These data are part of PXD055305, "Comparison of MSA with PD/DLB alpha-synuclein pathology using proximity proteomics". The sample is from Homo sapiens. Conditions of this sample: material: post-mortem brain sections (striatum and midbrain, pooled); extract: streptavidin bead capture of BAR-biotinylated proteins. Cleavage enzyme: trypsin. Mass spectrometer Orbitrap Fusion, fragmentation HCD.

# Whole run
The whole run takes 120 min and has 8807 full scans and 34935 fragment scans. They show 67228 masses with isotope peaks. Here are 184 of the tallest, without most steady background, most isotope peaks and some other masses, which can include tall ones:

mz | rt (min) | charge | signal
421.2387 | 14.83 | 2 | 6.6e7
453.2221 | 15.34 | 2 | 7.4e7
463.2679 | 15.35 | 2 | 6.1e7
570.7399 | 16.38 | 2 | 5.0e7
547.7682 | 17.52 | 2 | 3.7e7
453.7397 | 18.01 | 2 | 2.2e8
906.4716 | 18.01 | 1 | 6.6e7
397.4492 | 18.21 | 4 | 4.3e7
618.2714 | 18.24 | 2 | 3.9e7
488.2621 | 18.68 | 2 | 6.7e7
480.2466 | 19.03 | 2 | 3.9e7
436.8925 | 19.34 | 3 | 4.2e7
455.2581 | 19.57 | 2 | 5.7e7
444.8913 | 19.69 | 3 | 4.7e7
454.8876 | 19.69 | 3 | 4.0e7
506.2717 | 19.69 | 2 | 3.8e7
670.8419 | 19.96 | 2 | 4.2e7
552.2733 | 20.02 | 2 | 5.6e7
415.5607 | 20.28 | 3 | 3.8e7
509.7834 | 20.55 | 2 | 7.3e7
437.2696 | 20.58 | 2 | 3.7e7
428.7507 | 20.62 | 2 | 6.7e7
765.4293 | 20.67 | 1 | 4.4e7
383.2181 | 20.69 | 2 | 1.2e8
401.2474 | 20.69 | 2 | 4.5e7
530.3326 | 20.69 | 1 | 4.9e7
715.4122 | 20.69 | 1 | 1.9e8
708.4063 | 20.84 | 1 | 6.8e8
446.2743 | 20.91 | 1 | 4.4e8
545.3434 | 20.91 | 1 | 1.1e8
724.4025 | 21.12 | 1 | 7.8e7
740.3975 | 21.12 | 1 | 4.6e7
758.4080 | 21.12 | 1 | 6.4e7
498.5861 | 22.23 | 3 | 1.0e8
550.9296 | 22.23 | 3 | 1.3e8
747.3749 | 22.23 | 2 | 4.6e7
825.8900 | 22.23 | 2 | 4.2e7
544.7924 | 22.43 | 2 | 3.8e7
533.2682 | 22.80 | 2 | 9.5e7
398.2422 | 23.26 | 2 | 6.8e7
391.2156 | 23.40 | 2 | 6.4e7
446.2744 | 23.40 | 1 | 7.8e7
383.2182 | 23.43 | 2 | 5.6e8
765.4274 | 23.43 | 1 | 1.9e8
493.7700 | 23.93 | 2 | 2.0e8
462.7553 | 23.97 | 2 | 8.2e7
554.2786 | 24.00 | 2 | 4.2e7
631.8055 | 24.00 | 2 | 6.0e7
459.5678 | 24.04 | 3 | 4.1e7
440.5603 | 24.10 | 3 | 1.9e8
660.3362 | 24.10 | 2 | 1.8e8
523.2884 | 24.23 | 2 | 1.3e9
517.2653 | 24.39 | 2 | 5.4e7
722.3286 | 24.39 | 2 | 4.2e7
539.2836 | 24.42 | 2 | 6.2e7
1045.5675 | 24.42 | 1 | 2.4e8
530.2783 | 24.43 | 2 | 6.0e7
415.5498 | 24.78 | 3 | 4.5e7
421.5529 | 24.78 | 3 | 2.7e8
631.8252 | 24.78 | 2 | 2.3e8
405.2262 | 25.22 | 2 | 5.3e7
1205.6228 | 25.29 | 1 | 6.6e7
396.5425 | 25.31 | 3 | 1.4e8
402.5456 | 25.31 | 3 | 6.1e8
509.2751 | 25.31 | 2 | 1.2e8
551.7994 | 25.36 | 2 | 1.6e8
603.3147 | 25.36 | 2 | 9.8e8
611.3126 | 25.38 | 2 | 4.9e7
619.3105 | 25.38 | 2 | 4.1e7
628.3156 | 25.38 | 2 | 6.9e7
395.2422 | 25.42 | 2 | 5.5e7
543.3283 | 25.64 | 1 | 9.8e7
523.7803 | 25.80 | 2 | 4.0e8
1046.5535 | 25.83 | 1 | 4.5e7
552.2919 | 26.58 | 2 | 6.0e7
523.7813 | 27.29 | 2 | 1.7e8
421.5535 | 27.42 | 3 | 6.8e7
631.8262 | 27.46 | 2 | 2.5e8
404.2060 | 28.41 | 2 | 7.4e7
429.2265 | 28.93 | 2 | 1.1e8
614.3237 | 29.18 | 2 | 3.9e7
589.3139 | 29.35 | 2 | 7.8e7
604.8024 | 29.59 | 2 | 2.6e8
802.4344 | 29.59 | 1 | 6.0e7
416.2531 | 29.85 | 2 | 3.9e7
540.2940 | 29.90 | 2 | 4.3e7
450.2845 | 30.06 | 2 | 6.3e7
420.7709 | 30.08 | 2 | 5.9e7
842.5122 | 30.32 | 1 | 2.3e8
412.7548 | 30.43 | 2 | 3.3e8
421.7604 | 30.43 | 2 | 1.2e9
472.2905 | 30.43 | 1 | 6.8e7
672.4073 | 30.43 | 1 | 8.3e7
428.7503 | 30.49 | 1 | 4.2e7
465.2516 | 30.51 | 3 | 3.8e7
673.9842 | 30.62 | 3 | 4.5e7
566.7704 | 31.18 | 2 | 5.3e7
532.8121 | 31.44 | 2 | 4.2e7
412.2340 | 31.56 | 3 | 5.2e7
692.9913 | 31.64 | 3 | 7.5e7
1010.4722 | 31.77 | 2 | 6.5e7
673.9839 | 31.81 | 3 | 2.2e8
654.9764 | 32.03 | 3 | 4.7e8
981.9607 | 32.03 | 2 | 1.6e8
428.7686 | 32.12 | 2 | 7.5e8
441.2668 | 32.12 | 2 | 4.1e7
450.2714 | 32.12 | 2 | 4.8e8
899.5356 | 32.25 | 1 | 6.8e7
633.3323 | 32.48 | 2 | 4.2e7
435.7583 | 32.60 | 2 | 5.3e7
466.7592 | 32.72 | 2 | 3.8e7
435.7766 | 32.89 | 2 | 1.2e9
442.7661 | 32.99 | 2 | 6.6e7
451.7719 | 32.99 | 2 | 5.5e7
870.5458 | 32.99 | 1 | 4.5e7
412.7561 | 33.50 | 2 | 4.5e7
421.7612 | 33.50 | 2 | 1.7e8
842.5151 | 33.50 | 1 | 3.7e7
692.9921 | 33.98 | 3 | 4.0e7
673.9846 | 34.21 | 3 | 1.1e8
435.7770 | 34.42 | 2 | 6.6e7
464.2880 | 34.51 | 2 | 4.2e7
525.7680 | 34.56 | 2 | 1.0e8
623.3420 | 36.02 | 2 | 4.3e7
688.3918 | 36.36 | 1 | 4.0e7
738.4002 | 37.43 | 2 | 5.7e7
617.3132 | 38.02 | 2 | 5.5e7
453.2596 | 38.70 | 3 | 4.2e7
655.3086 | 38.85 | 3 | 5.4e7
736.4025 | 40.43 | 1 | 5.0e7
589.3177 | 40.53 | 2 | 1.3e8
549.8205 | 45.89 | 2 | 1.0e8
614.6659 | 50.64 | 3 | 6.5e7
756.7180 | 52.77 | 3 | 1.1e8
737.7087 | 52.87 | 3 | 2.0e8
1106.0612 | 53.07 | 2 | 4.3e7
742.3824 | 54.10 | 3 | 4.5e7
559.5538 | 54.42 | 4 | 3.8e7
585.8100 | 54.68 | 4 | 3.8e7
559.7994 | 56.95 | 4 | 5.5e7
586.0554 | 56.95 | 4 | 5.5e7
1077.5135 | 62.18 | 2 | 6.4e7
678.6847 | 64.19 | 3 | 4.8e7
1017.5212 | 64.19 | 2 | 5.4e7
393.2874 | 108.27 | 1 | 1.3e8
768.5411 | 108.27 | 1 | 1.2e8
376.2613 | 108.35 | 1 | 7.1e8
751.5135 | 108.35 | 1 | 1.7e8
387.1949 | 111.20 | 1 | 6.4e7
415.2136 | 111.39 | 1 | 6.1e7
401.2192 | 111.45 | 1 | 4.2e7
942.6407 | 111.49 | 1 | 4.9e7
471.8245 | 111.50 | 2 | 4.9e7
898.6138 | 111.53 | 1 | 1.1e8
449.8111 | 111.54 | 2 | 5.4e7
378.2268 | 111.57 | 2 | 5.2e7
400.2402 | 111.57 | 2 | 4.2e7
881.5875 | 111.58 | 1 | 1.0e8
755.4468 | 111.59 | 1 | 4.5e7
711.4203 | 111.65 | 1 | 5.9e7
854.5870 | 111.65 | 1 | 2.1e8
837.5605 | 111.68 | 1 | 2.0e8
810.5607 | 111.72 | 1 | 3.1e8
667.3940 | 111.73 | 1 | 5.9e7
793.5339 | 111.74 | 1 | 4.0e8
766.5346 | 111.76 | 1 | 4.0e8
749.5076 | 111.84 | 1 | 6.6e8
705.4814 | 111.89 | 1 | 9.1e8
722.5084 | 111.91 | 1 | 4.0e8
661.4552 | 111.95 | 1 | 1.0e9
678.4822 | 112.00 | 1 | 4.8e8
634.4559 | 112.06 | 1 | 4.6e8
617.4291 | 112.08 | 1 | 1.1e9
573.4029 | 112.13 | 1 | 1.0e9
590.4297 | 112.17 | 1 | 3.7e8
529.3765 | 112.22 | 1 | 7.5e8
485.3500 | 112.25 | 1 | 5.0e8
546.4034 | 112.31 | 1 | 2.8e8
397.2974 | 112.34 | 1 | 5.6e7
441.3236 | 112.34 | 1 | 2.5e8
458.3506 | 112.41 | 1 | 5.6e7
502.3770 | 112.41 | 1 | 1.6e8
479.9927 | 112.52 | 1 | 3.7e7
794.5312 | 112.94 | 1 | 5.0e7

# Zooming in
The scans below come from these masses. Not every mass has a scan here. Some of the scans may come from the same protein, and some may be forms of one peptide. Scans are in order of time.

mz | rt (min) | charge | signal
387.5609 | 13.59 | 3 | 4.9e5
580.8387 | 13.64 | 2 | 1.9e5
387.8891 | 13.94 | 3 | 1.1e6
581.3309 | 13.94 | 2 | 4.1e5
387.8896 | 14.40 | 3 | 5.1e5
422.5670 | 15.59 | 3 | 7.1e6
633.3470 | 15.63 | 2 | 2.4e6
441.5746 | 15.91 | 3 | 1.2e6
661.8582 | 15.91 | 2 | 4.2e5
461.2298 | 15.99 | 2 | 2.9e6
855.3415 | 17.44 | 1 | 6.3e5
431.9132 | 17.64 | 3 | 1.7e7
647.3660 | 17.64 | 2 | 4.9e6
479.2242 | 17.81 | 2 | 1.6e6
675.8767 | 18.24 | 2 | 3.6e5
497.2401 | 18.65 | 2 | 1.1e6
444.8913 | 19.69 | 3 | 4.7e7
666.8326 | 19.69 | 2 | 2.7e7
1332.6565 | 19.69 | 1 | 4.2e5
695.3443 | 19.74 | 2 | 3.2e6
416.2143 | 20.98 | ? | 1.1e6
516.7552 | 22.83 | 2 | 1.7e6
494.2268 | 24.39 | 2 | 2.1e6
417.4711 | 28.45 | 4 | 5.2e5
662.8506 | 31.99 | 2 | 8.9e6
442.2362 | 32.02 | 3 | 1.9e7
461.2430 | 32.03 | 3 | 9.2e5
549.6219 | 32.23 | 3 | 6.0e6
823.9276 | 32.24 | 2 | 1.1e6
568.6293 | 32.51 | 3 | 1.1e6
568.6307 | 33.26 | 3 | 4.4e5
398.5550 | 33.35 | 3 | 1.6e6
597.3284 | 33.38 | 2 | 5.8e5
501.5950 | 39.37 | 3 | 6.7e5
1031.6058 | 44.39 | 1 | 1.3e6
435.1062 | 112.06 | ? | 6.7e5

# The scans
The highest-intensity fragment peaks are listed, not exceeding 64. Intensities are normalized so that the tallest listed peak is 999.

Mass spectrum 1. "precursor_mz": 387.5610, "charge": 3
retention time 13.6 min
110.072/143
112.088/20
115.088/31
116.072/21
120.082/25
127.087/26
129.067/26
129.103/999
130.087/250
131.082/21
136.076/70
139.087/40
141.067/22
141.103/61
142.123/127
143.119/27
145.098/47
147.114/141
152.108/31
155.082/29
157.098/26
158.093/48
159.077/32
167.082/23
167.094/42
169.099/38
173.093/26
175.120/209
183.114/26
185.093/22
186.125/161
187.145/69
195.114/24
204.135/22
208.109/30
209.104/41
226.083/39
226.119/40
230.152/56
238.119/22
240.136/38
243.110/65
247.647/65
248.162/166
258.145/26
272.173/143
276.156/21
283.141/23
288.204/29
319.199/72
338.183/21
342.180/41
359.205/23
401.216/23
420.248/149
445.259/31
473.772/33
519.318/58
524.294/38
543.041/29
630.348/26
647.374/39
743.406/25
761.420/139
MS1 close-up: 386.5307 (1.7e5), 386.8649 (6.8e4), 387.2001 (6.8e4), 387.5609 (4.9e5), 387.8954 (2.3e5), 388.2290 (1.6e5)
Sequences that fit:
* ITGKNQVTATK 0.99
Peaks accounted for: 147.114 is y1; 248.162 is y2; 319.199 is y3; 420.248 is y4; 519.318 is y5; 647.374 is y6; 761.420 is y7; 445.259 is y8^2; 473.772 is y9^2; 524.294 is y10^2; 129.103 is y1-H2O; 130.087 is y1-NH3; 230.152 is y2-H2O; 116.072 is y2-NH3^2; 630.348 is y6-NH3; 743.406 is y7-H2O; 187.145 is a2; 342.180 is NQV internal; 401.216 is TGKN internal

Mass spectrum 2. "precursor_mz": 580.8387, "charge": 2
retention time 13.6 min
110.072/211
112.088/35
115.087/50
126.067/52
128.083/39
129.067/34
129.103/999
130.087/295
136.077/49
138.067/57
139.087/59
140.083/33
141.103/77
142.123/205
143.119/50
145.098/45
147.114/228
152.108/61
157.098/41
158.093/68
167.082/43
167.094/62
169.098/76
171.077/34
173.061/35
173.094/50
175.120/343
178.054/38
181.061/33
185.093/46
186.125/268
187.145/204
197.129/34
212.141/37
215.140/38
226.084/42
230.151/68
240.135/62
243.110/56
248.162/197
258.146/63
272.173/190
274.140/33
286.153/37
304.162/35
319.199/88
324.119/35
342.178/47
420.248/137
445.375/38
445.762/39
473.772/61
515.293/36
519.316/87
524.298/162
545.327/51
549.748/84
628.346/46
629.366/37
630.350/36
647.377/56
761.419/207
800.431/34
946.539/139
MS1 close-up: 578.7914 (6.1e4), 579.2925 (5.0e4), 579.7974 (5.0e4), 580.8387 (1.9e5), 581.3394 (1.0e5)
The same neutral mass as scan 1, in a different charge state and at about the same time. The peaks in common include that scan's y2, y3, y4, y5, y6, y7, y9^2 and y10^2.
Sequences that fit:
* ITGKNQVTATK 0.99
Peaks accounted for: 147.114 is y1; 248.162 is y2; 319.199 is y3; 420.248 is y4; 519.316 is y5; 647.377 is y6; 761.419 is y7; 946.539 is y9; 473.772 is y9^2; 524.298 is y10^2; 215.140 is b2; 129.103 is y1-H2O; 130.087 is y1-NH3; 230.151 is y2-H2O; 629.366 is y6-H2O; 630.350 is y6-NH3; 515.293 is y10-H2O^2; 197.129 is b2-H2O; 187.145 is a2; 274.140 is TAT internal; 342.178 is NQV internal

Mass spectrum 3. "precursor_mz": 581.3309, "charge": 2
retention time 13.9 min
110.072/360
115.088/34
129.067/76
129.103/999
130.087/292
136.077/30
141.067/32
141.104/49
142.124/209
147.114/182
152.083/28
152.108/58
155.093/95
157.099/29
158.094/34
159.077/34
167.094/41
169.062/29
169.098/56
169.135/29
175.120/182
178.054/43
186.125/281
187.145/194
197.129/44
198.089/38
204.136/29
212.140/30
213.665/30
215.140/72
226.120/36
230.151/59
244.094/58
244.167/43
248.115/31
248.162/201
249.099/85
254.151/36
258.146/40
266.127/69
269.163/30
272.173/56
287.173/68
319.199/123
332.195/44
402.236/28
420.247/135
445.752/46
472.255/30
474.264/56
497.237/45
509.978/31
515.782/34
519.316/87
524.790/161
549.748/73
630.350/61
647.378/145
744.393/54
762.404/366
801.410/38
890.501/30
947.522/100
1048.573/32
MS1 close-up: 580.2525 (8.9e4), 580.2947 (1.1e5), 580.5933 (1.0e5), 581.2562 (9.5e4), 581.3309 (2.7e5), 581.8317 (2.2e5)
Relative to scan 2, this peptide measures about 0.98 Da heavier. The peaks in common include that scan's b2, y1, y2, y3, y4, y5 and y6. Moved by the same mass, divided by the ion's charge: that scan's y7 to 762.404, y9 to 947.522, y9^2 to 474.264, y10^2 to 524.790.
Sequences that fit:
* ITGKN(+0.98)QVTATK 0.99
Peaks accounted for: 147.114 is y1; 248.162 is y2; 319.199 is y3; 420.247 is y4; 519.316 is y5; 647.378 is y6; 762.404 is y7; 890.501 is y8; 445.752 is y8^2; 947.522 is y9; 474.264 is y9^2; 1048.573 is y10; 524.790 is y10^2; 215.140 is b2; 258.146 is b5^2; 129.103 is y1-H2O; 130.087 is y1-NH3; 230.151 is y2-H2O; 402.236 is y4-H2O; 630.350 is y6-NH3; 744.393 is y7-H2O; 515.782 is y10-H2O^2; 197.129 is b2-H2O; 254.151 is b3-H2O; 187.145 is a2; 244.167 is a3; 141.067 is TG-H2O internal; 159.077 is TG internal; 186.125 is GK internal; 244.094 is N(+0.98)Q internal; 269.163 is TGK-H2O internal; 287.173 is TGK internal

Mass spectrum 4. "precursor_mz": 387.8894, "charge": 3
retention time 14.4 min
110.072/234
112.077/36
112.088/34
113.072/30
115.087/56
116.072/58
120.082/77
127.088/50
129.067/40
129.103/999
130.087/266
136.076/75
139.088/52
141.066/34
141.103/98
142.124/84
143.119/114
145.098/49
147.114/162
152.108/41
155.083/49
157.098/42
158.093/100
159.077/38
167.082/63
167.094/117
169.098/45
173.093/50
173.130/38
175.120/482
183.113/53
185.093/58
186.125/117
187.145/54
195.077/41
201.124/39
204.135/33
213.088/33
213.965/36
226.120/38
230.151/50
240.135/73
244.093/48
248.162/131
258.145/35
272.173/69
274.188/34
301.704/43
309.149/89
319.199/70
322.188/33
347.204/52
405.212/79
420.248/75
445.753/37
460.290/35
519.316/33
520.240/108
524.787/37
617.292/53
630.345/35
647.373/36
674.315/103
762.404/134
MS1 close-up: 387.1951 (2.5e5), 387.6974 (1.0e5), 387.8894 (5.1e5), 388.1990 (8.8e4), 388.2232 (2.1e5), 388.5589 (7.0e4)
Same neutral mass as scan 3, in a different charge state. Shared peaks include scan 3's y2, y3, y4, y5, y6, y7, y8^2 and y10^2.
Sequences that fit:
* ITGKN(+0.98)QVTATK 0.98
Peaks accounted for: 147.114 is y1; 248.162 is y2; 319.199 is y3; 420.248 is y4; 519.316 is y5; 647.373 is y6; 762.404 is y7; 445.753 is y8^2; 524.787 is y10^2; 258.145 is b5^2; 129.103 is y1-H2O; 130.087 is y1-NH3; 230.151 is y2-H2O; 116.072 is y2-NH3^2; 630.345 is y6-NH3; 187.145 is a2

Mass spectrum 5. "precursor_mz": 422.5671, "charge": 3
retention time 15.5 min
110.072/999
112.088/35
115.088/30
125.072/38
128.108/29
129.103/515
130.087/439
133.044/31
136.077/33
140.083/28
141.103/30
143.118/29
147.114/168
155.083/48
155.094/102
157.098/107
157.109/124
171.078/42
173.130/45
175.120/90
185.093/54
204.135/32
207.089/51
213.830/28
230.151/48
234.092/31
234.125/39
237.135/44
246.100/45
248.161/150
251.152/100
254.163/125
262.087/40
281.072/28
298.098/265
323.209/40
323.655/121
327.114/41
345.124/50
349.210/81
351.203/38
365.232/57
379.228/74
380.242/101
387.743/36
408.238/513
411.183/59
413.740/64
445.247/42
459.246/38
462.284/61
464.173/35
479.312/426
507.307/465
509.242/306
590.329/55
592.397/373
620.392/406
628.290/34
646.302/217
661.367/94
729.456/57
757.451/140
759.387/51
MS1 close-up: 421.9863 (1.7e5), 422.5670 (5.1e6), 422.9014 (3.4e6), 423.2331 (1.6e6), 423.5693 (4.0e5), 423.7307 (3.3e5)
Sequences that fit:
* RPPGVLHC(+57.02)TTK 0.99
Peaks accounted for: 147.114 is y1; 248.161 is y2; 349.210 is y3; 509.242 is y4; 646.302 is y5; 323.655 is y5^2; 759.387 is y6; 254.163 is b2; 408.238 is b4; 507.307 is b5; 620.392 is b6; 757.451 is b7; 379.228 is b7^2; 459.246 is b8^2; 129.103 is y1-H2O; 130.087 is y1-NH3; 230.151 is y2-H2O; 628.290 is y5-H2O; 237.135 is b2-NH3; 380.242 is a4; 479.312 is a5; 592.397 is a6; 729.456 is a7; 155.083 is PG internal; 157.098 is GV internal; 234.092 is C(+57.02)T-CO internal; 251.152 is LH internal; 262.087 is C(+57.02)T internal; 298.098 is HC(+57.02) internal; 351.203 is PPGV internal; 411.183 is LHC(+57.02) internal; 110.072 is imm. H; 112.088 is imm. R-NH3; 133.044 is imm. C(cam)

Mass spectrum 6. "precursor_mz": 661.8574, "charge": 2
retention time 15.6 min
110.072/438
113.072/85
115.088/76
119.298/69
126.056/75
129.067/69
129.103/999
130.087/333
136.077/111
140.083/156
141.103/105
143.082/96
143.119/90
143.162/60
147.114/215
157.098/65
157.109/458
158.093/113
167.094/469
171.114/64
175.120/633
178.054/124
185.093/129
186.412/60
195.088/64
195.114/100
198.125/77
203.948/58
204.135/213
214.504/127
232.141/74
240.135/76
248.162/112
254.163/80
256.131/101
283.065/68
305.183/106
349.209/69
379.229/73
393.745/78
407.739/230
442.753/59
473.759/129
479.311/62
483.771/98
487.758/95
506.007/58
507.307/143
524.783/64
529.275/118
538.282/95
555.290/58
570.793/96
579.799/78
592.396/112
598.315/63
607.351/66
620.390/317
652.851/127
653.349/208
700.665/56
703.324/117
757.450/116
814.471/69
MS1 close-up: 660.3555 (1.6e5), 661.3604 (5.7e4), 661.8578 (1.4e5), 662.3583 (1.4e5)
Relative to scan 5, the neutral mass is about 57.02 Da heavier. Recurring here: scan 5's b2, b5, b6, y1, y2 and y3. Shifted by that mass, divided by the ion's charge: that scan's b7 to 814.471, b7^2 to 407.739, b8^2 to 487.758, y5 to 703.324.
Sequences that fit:
* RPPGVLH(+57.02)C(+57.02)TTK 0.90
Peaks accounted for: 147.114 is y1; 248.162 is y2; 349.209 is y3; 703.324 is y5; 254.163 is b2; 507.307 is b5; 620.390 is b6; 814.471 is b7; 407.739 is b7^2; 487.758 is b8^2; 538.282 is b9^2; 129.103 is y1-H2O; 130.087 is y1-NH3; 529.275 is b9-H2O^2; 579.799 is b10-H2O^2; 479.311 is a5; 592.396 is a6; 652.851 is parent-H2O^2; 653.349 is parent-NH3^2; 110.072 is imm. H

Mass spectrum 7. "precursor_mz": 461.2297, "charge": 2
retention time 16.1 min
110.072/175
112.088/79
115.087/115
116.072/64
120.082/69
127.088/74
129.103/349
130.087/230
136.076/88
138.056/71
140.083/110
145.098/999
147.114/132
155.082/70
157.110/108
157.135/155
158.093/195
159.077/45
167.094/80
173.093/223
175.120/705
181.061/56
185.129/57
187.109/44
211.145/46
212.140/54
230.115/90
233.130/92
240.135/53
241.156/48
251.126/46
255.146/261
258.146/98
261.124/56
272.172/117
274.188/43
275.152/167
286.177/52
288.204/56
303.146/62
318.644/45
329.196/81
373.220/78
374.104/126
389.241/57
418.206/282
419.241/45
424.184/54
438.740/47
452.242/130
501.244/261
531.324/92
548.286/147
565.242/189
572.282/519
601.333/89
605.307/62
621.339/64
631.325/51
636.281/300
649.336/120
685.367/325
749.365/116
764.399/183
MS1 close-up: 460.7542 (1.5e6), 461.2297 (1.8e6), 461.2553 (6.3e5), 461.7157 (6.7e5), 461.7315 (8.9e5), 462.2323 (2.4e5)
Sequences that fit:
* TALAM(+15.99)GADR 0.99
Peaks accounted for: 175.120 is y1; 418.206 is y4; 565.242 is y5; 636.281 is y6; 318.644 is y6^2; 749.365 is y7; 173.093 is b2; 286.177 is b3; 157.110 is y1-H2O; 158.093 is y1-NH3; 501.244 is y5-CH4SO; 572.282 is y6-CH4SO; 685.367 is y7-CH4SO; 155.082 is b2-H2O; 145.098 is a2; 112.088 is imm. R-NH3
Likely co-fragmented peptide: RYVETPR (2+, m/z 460.75): 272.172 is y2; 373.220 is y3; 419.241 is b3; 548.286 is b4; 601.333 is y5; 649.336 is b5; 764.399 is y6

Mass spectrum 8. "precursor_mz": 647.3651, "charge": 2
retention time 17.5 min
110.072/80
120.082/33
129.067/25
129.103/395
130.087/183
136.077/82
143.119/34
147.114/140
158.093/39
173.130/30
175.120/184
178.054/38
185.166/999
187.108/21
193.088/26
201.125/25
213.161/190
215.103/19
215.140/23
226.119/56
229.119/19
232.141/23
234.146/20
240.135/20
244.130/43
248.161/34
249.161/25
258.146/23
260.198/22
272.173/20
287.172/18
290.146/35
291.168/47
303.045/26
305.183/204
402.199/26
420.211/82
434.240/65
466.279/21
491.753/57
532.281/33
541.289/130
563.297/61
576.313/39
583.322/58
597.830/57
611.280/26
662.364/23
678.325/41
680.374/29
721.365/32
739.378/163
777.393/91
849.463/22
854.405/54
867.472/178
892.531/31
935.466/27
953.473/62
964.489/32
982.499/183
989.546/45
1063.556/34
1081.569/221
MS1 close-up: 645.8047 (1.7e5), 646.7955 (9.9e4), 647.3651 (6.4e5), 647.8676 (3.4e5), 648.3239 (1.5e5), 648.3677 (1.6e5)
Sequences that fit:
* VIVDKYRDGTK 0.99
Peaks accounted for: 147.114 is y1; 248.161 is y2; 305.183 is y3; 420.211 is y4; 576.313 is y5; 739.378 is y6; 867.472 is y7; 434.240 is y7^2; 982.499 is y8; 491.753 is y8^2; 1081.569 is y9; 541.289 is y9^2; 597.830 is y10^2; 213.161 is b2; 989.546 is b8; 129.103 is y1-H2O; 130.087 is y1-NH3; 287.172 is y3-H2O; 402.199 is y4-H2O; 721.365 is y6-H2O; 849.463 is y7-H2O; 964.489 is y8-H2O; 1063.556 is y9-H2O; 532.281 is y9-H2O^2; 185.166 is a2; 187.108 is VD-CO internal; 215.103 is VD internal; 244.130 is DK internal; 563.297 is DKYR internal; 136.077 is imm. Y

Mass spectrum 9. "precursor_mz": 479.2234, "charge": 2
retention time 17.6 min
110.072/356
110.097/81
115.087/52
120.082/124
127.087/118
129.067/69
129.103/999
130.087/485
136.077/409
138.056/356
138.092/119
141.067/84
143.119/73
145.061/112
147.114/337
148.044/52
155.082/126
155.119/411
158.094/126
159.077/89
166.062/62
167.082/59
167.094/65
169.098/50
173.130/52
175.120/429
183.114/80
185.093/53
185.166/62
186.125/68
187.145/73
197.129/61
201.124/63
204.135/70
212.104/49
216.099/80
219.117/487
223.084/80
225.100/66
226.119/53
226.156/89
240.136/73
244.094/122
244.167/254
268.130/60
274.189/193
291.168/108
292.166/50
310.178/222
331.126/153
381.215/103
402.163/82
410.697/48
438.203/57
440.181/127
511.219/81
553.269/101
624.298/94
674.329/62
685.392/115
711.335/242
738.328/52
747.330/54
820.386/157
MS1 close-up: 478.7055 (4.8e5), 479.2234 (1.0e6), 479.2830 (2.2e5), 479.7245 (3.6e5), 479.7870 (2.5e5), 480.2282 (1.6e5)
Sequences that fit:
* M(+15.99)VSAD(+57.02)AYK 0.90
Peaks accounted for: 147.114 is y1; 310.178 is y2; 381.215 is y3; 553.269 is y4; 624.298 is y5; 711.335 is y6; 129.103 is y1-H2O; 130.087 is y1-NH3; 292.166 is y2-H2O; 268.130 is y4-H2O^2; 183.114 is b2-CH4SO; 747.330 is b7-CH4SO; 219.117 is a2; 331.126 is SAD(+57.02) internal; 402.163 is SAD(+57.02)A internal; 136.077 is imm. Y

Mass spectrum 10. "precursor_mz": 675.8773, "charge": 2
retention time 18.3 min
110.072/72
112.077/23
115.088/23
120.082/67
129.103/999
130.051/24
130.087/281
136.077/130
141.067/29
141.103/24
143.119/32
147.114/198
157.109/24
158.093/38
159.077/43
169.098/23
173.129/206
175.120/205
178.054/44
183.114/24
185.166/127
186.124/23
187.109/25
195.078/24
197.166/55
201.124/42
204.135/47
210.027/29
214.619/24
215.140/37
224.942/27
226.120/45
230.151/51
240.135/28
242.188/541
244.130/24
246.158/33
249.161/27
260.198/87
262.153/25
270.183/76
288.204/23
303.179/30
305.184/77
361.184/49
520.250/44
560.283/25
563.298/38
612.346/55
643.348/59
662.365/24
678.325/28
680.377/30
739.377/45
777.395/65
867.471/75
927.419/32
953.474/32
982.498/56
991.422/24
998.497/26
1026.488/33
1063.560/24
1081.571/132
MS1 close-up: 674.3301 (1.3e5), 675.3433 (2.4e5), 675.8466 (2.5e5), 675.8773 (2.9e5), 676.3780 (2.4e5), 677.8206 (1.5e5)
Compared with scan 8, the neutral mass is about 57.02 Da heavier. Shared peaks include that scan's y1, y3, y6, y7, y8 and y9. Moved by the same mass: scan 8's b2 to 270.183.
Sequences that fit:
* (+57.02)-VIVDKYRDGTK 0.70
* none of these 0.30
Peaks accounted for: 147.114 is y1; 305.184 is y3; 739.377 is y6; 867.471 is y7; 982.498 is y8; 1081.571 is y9; 270.183 is b2; 130.087 is y1-NH3; 230.151 is y2-H2O; 361.184 is y6-H2O^2; 1063.560 is y9-H2O; 129.103 is a1; 242.188 is a2; 141.067 is GT-H2O internal; 159.077 is GT internal; 244.130 is DK internal; 563.298 is DKYR internal; 136.077 is imm. Y

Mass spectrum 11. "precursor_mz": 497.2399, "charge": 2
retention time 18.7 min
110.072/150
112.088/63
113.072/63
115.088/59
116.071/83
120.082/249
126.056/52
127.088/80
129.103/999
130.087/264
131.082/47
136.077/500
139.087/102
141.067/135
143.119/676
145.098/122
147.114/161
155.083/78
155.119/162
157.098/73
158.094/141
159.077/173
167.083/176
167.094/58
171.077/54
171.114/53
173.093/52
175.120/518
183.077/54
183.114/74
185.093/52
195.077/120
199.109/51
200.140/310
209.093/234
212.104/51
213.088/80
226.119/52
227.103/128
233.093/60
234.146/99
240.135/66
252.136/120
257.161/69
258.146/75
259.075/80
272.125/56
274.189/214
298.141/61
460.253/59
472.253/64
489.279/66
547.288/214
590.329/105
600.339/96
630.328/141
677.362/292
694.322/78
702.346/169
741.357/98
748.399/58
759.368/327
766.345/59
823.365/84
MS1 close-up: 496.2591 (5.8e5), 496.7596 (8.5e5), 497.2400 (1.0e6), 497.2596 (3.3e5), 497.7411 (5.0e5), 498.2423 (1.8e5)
Sequences that fit:
* GIEM(+15.99)SE(+57.02)VR 0.90
Peaks accounted for: 175.120 is y1; 274.189 is y2; 460.253 is y3; 547.288 is y4; 694.322 is y5; 823.365 is y6; 171.114 is b2; 158.094 is y1-NH3; 257.161 is y2-NH3; 630.328 is y5-CH4SO; 759.368 is y6-CH4SO; 143.119 is a2; 112.088 is imm. R-NH3

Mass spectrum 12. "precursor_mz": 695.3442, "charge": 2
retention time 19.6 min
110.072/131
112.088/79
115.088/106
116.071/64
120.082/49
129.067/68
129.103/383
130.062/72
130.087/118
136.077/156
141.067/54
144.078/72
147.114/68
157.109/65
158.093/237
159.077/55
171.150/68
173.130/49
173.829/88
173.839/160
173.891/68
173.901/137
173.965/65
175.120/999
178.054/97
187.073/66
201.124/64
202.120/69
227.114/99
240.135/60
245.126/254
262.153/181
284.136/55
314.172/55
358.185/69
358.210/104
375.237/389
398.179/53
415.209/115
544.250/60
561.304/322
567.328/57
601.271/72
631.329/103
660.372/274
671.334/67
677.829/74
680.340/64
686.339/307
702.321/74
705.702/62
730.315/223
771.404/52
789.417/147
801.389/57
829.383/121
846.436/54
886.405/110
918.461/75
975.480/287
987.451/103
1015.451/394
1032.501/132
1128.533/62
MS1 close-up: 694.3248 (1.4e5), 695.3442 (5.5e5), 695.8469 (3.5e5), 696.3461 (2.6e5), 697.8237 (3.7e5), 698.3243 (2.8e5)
Sequences that fit:
* GGSRGE(+57.02)EVGELSR 0.45
* (+57.02)-GGSRGEEVGELSR 0.20
* GGSRGEE(+57.02)VGELSR 0.10
* none of these 0.25
Positional isomers that this scan does not fully resolve.
Peaks accounted for under the best match: 175.120 is y1; 262.153 is y2; 375.237 is y3; 561.304 is y5; 660.372 is y6; 789.417 is y7; 975.480 is y8; 1032.501 is y9; 358.185 is b4; 415.209 is b5; 601.271 is b6; 730.315 is b7; 829.383 is b8; 886.405 is b9; 1015.451 is b10; 1128.533 is b11; 157.109 is y1-H2O; 158.093 is y1-NH3; 245.126 is y2-NH3; 358.210 is y3-NH3; 771.404 is y7-H2O; 398.179 is b5-NH3; 702.321 is a7; 801.389 is a8; 987.451 is a10; 686.339 is parent-H2O^2; 159.077 is GE-CO internal; 173.130 is LS-CO internal; 187.073 is GE internal; 201.124 is LS internal; 112.088 is imm. R-NH3

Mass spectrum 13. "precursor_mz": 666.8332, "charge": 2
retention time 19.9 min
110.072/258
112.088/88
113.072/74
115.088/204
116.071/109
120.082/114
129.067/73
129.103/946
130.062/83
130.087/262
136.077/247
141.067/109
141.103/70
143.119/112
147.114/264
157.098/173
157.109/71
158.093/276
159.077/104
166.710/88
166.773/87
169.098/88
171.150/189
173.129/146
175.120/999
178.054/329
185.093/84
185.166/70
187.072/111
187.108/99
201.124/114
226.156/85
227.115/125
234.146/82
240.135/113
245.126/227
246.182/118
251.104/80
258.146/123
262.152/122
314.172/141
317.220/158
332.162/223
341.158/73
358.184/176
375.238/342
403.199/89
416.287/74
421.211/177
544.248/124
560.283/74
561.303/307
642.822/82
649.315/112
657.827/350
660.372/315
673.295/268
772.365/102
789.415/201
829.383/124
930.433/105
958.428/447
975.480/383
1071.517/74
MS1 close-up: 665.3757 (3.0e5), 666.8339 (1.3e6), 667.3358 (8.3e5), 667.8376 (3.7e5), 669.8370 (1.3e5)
Sequences that fit:
* GGSRGEEVGELSR 0.99
Peaks accounted for: 175.120 is y1; 262.152 is y2; 375.238 is y3; 561.303 is y5; 660.372 is y6; 789.415 is y7; 975.480 is y9; 358.184 is b4; 544.248 is b6; 673.295 is b7; 772.365 is b8; 829.383 is b9; 958.428 is b10; 1071.517 is b11; 157.109 is y1-H2O; 158.093 is y1-NH3; 245.126 is y2-NH3; 341.158 is b4-NH3; 930.433 is a10; 657.827 is parent-H2O^2; 129.103 is VG-CO internal; 157.098 is VG internal; 159.077 is GE-CO internal; 173.129 is LS-CO internal; 187.072 is GE internal; 201.124 is LS internal; 112.088 is imm. R-NH3

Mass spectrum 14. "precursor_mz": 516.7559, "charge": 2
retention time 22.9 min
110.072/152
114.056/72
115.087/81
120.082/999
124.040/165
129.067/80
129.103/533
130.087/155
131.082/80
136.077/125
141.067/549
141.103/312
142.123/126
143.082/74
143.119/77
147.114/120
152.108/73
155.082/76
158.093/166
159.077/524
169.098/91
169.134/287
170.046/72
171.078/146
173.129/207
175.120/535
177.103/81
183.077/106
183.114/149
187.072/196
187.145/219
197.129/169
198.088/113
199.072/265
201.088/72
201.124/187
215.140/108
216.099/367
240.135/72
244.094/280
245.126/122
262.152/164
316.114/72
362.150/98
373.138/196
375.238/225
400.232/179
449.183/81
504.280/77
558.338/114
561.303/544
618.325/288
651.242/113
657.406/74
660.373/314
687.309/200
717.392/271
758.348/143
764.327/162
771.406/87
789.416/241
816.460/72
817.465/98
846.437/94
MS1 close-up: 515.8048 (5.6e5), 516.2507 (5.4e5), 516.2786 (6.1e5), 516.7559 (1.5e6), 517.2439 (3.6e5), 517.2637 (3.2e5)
Sequences that fit:
* (+57.02)-GEEVGELSR 0.35
* GE(+57.02)EVGELSR 0.35
* none of these 0.30
Positional isomers that this scan does not fully resolve.
Peaks accounted for under the best match: 175.120 is y1; 262.152 is y2; 375.238 is y3; 504.280 is y4; 561.303 is y5; 660.373 is y6; 789.416 is y7; 244.094 is b2; 373.138 is b3; 158.093 is y1-NH3; 245.126 is y2-NH3; 771.406 is y7-H2O; 216.099 is a2

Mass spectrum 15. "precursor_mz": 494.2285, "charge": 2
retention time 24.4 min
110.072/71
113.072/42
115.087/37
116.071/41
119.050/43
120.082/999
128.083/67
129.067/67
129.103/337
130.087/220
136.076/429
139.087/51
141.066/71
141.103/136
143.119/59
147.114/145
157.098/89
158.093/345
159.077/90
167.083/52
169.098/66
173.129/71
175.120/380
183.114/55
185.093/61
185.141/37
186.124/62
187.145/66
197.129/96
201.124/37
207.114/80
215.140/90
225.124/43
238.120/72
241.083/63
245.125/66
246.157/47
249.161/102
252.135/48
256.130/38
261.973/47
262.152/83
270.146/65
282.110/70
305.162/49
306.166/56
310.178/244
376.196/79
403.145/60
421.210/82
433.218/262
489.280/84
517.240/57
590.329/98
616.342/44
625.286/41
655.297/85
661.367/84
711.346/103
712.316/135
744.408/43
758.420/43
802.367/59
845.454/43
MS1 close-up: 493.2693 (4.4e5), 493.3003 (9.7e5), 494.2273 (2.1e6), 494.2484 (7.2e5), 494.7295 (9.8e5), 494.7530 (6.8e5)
Sequences that fit:
* GAFSE(+57.02)EYK 0.60
* GAFSEE(+57.02)YK 0.10
* none of these 0.30
Positional isomers that this scan does not fully resolve.
Peaks accounted for under the best match: 147.114 is y1; 310.178 is y2; 625.286 is y4; 712.316 is y5; 129.067 is b2; 129.103 is y1-H2O; 130.087 is y1-NH3; 421.210 is y3-H2O; 403.145 is SE(+57.02)E internal; 120.082 is imm. F; 136.076 is imm. Y

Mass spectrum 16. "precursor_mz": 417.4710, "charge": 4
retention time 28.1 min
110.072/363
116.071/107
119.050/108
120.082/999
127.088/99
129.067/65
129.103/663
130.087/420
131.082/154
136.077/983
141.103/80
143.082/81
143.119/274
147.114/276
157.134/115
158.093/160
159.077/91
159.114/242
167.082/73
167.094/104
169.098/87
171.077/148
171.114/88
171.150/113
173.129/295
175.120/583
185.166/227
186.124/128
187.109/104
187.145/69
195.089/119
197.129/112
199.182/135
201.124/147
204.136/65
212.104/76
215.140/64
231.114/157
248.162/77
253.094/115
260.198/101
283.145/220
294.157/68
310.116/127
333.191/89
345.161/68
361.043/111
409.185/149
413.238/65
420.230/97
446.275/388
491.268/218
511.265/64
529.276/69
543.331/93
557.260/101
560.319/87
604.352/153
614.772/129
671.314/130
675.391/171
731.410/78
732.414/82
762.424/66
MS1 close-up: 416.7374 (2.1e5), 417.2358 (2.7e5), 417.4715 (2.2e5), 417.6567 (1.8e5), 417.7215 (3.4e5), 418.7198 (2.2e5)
Sequences that fit:
* ILVLDD(+57.02)TNHERER 0.10
* ILVLDDTNHE(+57.02)RER 0.10
* ILVLDDTNH(+57.02)ERER 0.10
* ILVLDDTNHERE(+57.02)R 0.10
* none of these 0.60
Positional isomers that this scan does not fully resolve.
Peaks accounted for under the best match: 175.120 is y1; 557.260 is y8^2; 614.772 is y9^2; 671.314 is y10^2; 158.093 is y1-NH3; 199.182 is a2; 110.072 is imm. H

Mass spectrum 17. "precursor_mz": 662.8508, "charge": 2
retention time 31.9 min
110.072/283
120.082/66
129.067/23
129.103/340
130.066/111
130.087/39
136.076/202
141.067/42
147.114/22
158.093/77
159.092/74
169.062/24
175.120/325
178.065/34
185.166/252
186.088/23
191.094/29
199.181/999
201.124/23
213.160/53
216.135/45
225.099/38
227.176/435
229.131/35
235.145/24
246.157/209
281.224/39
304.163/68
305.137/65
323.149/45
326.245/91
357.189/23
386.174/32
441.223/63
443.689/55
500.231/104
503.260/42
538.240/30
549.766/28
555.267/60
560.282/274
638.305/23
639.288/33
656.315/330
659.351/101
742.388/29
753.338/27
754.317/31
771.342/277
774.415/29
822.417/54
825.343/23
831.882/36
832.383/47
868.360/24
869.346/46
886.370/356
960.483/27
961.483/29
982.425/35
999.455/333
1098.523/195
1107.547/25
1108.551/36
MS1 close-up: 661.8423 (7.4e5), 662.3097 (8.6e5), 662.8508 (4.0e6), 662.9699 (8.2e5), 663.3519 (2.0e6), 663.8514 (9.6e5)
Sequences that fit:
* ILVLDDTNHER 0.99
Peaks accounted for: 175.120 is y1; 304.163 is y2; 441.223 is y3; 555.267 is y4; 656.315 is y5; 771.342 is y6; 386.174 is y6^2; 886.370 is y7; 443.689 is y7^2; 999.455 is y8; 500.231 is y8^2; 1098.523 is y9; 549.766 is y9^2; 227.176 is b2; 326.245 is b3; 158.093 is y1-NH3; 538.240 is y4-NH3; 638.305 is y5-H2O; 639.288 is y5-NH3; 753.338 is y6-H2O; 754.317 is y6-NH3; 868.360 is y7-H2O; 869.346 is y7-NH3; 982.425 is y8-NH3; 199.181 is a2; 185.166 is LV-CO internal; 213.160 is LV internal; 110.072 is imm. H

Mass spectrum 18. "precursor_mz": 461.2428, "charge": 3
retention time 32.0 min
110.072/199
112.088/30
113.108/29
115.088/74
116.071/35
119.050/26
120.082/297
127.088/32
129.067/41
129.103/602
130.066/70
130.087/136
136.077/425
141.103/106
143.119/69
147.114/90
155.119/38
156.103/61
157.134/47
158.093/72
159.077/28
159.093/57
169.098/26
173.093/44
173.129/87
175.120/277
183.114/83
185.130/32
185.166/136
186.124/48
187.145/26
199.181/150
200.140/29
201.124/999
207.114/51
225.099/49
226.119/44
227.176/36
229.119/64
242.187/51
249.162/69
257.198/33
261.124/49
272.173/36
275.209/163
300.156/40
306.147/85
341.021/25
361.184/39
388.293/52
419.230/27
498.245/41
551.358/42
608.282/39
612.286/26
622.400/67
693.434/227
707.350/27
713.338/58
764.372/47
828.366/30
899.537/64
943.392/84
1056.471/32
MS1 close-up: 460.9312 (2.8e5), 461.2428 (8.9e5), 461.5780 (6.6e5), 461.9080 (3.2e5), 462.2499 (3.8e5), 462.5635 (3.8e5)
Compared with scan 17, the neutral mass is about 57.02 Da heavier. Shared peaks include that scan's b2 and y1. Moved by the same mass: scan 17's y2 to 361.184, y3 to 498.245, y4 to 612.286, y5 to 713.338, y6 to 828.366.
Sequences that fit:
* ILVLDDTNHE(+57.02)R 0.70
* ILVLDDTNH(+57.02)ER 0.05
* none of these 0.25
Positional isomers that this scan does not fully resolve.
Peaks accounted for under the best match: 175.120 is y1; 361.184 is y2; 498.245 is y3; 612.286 is y4; 713.338 is y5; 828.366 is y6; 943.392 is y7; 1056.471 is y8; 227.176 is b2; 158.093 is y1-NH3; 199.181 is a2; 110.072 is imm. H; 112.088 is imm. R-NH3

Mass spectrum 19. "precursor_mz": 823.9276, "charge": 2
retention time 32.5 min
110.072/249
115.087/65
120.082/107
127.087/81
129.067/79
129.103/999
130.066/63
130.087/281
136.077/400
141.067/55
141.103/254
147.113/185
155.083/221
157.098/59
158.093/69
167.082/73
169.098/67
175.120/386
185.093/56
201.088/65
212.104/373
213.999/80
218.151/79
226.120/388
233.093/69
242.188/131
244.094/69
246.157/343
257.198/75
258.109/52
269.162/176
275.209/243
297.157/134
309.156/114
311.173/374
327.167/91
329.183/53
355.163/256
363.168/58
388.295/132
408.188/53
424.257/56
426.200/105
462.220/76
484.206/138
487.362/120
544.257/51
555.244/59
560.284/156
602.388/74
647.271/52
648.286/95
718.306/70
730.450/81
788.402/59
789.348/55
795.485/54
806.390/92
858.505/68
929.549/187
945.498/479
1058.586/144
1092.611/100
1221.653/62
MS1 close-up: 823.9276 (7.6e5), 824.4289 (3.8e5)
Sequences that fit:
* APGAEEYAQQDVLKK 0.99
Peaks accounted for: 147.113 is y1; 275.209 is y2; 388.295 is y3; 487.362 is y4; 602.388 is y5; 730.450 is y6; 858.505 is y7; 929.549 is y8; 1092.611 is y9; 1221.653 is y10; 788.402 is y14^2; 169.098 is b2; 226.120 is b3; 297.157 is b4; 426.200 is b5; 555.244 is b6; 718.306 is b7; 789.348 is b8; 129.103 is y1-H2O; 130.087 is y1-NH3; 257.198 is y2-H2O; 408.188 is b5-H2O; 141.103 is a2; 269.162 is a4; 258.109 is GAE internal; 355.163 is PGAE internal; 363.168 is YAQ internal; 484.206 is PGAEE internal; 647.271 is PGAEEY internal; 136.077 is imm. Y

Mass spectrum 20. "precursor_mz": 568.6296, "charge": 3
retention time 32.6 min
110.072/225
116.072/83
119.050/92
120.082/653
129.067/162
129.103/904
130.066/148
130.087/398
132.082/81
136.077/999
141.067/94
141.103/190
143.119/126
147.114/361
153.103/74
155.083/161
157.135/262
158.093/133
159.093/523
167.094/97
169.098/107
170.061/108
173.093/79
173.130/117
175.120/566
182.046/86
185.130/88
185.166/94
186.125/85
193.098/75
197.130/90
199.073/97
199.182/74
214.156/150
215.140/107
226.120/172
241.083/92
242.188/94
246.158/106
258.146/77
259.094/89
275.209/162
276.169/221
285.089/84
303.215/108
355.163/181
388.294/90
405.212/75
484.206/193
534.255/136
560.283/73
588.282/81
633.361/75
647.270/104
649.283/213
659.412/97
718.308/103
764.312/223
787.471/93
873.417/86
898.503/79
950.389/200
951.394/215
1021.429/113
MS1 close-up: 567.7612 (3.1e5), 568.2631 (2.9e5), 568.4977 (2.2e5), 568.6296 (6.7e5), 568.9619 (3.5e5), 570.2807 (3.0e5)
Relative to scan 19, the neutral mass is about 57.03 Da heavier. Recurring here: scan 19's b2, b3, b7, y1, y2 and y3. Moved by the same mass: that scan's y5 to 659.412, y6 to 787.471.
Sequences that fit:
* APGAEEYAQQD(+57.02)VLKK 0.75
* none of these 0.25
Peaks accounted for: 147.114 is y1; 275.209 is y2; 388.294 is y3; 659.412 is y5; 787.471 is y6; 169.098 is b2; 226.120 is b3; 718.308 is b7; 129.103 is y1-H2O; 130.087 is y1-NH3; 898.503 is y7-NH3; 141.103 is a2; 355.163 is PGAE internal; 484.206 is PGAEE internal; 647.270 is PGAEEY internal; 136.077 is imm. Y

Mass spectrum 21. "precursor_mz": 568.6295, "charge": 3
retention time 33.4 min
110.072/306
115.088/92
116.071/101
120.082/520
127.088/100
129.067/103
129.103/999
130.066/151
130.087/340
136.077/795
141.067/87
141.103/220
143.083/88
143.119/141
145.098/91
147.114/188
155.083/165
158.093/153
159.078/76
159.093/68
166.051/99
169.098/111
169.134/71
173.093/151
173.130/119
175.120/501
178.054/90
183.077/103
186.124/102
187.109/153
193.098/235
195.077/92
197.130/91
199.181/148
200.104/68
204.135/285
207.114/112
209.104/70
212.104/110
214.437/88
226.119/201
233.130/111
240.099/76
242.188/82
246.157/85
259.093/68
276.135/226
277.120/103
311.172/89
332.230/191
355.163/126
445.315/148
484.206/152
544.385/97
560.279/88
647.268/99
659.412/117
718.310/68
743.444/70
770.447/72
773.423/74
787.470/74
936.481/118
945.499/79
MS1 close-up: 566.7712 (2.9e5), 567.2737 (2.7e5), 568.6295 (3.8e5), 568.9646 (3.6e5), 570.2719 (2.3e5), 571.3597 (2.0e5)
Compared with scan 19, this peptide measures about 57.03 Da heavier. The peaks in common include scan 19's b2, b3, b7 and y1. Moved by the same mass: scan 19's y2 to 332.230, y3 to 445.315, y4 to 544.385, y5 to 659.412, y6 to 787.470.
Sequences that fit:
* APGAEEYAQQDVLK(+57.02)K 0.70
* none of these 0.30
Peaks accounted for: 147.114 is y1; 332.230 is y2; 445.315 is y3; 544.385 is y4; 659.412 is y5; 787.470 is y6; 169.098 is b2; 226.119 is b3; 718.310 is b7; 129.103 is y1-H2O; 130.087 is y1-NH3; 770.447 is y6-NH3; 141.103 is a2; 355.163 is PGAE internal; 484.206 is PGAEE internal; 647.268 is PGAEEY internal; 136.077 is imm. Y

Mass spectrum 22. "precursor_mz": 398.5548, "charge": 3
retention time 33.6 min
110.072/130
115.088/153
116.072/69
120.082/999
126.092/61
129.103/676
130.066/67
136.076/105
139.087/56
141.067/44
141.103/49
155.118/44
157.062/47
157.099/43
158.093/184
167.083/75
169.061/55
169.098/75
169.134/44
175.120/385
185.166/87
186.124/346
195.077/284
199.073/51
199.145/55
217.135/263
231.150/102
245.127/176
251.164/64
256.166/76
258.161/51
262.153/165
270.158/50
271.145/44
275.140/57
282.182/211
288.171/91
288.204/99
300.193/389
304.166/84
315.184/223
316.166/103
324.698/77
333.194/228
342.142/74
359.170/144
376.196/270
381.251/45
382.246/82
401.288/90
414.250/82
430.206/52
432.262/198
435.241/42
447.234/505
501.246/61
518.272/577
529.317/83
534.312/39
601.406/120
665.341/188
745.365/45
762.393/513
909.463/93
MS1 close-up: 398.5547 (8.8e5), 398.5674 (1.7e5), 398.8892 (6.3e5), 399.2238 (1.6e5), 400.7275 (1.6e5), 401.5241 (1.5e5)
Sequences that fit:
* VGKFPFAANSR 0.99
Peaks accounted for: 175.120 is y1; 262.153 is y2; 376.196 is y3; 447.234 is y4; 518.272 is y5; 665.341 is y6; 762.393 is y7; 909.463 is y8; 157.099 is b2; 432.262 is b4; 529.317 is b5; 158.093 is y1-NH3; 245.127 is y2-NH3; 359.170 is y3-NH3; 430.206 is y4-NH3; 501.246 is y5-NH3; 745.365 is y7-NH3; 139.087 is b2-H2O; 414.250 is b4-H2O; 129.103 is a2; 186.124 is GK internal; 316.166 is PFA internal; 333.194 is GKF internal; 120.082 is imm. F

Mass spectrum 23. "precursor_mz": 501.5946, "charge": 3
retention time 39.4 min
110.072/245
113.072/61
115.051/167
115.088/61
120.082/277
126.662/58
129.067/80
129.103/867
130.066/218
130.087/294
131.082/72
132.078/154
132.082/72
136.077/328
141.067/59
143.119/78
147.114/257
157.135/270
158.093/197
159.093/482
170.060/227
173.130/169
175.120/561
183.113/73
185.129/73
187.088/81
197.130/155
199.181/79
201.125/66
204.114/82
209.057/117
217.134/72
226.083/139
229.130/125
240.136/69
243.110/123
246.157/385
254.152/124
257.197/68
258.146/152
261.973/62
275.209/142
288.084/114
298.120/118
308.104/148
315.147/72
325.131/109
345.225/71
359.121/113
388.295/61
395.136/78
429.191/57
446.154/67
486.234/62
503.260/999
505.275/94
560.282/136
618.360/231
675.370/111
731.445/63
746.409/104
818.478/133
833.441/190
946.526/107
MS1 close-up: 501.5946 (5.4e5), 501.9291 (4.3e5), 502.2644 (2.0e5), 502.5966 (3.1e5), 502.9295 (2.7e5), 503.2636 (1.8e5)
Sequences that fit:
* NQWQLSAD(+57.02)DLKK 0.35
* NQWQLSADD(+57.02)LKK 0.35
* none of these 0.30
Positional isomers that this scan does not fully resolve.
Peaks accounted for under the best match: 147.114 is y1; 275.209 is y2; 388.295 is y3; 675.370 is y5; 746.409 is y6; 833.441 is y7; 946.526 is y8; 243.110 is b2; 429.191 is b3; 129.103 is y1-H2O; 130.087 is y1-NH3; 257.197 is y2-H2O; 226.083 is b2-NH3; 159.093 is imm. W

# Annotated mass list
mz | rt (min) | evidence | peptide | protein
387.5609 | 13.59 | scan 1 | ITGKNQVTATK | DLD
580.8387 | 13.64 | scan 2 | ITGKNQVTATK | DLD
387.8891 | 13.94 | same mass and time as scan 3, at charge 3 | ITGKN(+0.98)QVTATK | DLD
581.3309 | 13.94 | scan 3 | ITGKN(+0.98)QVTATK | DLD
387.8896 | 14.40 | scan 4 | ITGKN(+0.98)QVTATK | DLD
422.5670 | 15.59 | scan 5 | RPPGVLHC(+57.02)TTK | CNP
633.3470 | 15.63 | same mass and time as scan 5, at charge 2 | RPPGVLHC(+57.02)TTK | CNP
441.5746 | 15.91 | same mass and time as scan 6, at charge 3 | RPPGVLH(+57.02)C(+57.02)TTK | CNP
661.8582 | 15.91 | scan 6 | RPPGVLH(+57.02)C(+57.02)TTK | CNP
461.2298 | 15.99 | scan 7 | TALAM(+15.99)GADR | ETFB
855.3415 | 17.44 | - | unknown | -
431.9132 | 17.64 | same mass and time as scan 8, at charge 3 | VIVDKYRDGTK | CNP
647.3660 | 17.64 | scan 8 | VIVDKYRDGTK | CNP
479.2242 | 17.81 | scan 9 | M(+15.99)VSAD(+57.02)AYK | CNP
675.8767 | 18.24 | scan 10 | (+57.02)-VIVDKYRDGTK (uncertain) | CNP, if the peptide is right
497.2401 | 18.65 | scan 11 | GIEM(+15.99)SE(+57.02)VR | DLD
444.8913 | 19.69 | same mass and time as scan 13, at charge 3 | GGSRGEEVGELSR | CNP
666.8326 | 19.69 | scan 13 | GGSRGEEVGELSR | CNP
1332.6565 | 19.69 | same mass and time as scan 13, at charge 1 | GGSRGEEVGELSR | CNP
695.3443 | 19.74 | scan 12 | GGSRGE(+57.02)EVGELSR (only a guess) | CNP, if the peptide is right
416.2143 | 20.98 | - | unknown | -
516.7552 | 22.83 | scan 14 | (+57.02)-GEEVGELSR (only a guess) | CNP, if the peptide is right
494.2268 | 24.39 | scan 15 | GAFSE(+57.02)EYK (uncertain) | CNP, if the peptide is right
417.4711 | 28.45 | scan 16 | ILVLDD(+57.02)TNHERER (only a guess) | CNP, if the peptide is right
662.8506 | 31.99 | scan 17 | ILVLDDTNHER | CNP
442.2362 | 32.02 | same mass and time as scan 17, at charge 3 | ILVLDDTNHER | CNP
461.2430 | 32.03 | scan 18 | ILVLDDTNHE(+57.02)R (uncertain) | CNP, if the peptide is right
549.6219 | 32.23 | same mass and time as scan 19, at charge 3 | APGAEEYAQQDVLKK | CNP
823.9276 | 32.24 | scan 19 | APGAEEYAQQDVLKK | CNP
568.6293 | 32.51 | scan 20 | APGAEEYAQQD(+57.02)VLKK (uncertain) | CNP, if the peptide is right
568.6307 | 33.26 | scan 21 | APGAEEYAQQDVLK(+57.02)K (uncertain) | CNP, if the peptide is right
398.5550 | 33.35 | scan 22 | VGKFPFAANSR | DLD
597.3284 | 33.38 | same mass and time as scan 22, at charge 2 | VGKFPFAANSR | DLD
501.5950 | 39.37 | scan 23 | NQWQLSAD(+57.02)DLKK (only a guess) | CNP, if the peptide is right
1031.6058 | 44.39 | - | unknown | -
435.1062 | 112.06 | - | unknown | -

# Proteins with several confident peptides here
- Scans 1, 2, 3, 4, 11 and 22: 3 peptides of Dihydrolipoyl dehydrogenase, mitochondrial (DLD, P09622). These scans cover residues 110-117, 156-166 and 418-428 of its 509 residues.
- Scans 5, 6, 8, 9, 13, 17 and 19: 6 peptides of 2',3'-cyclic-nucleotide 3'-phosphodiesterase (CNP, P09543). These scans cover residues 69-87, 118-128, 245-255, 262-276 and 357-369 of its 421 residues. Scans 10, 12, 14, 15, 16, 18, 20, 21 and 23 may belong here too.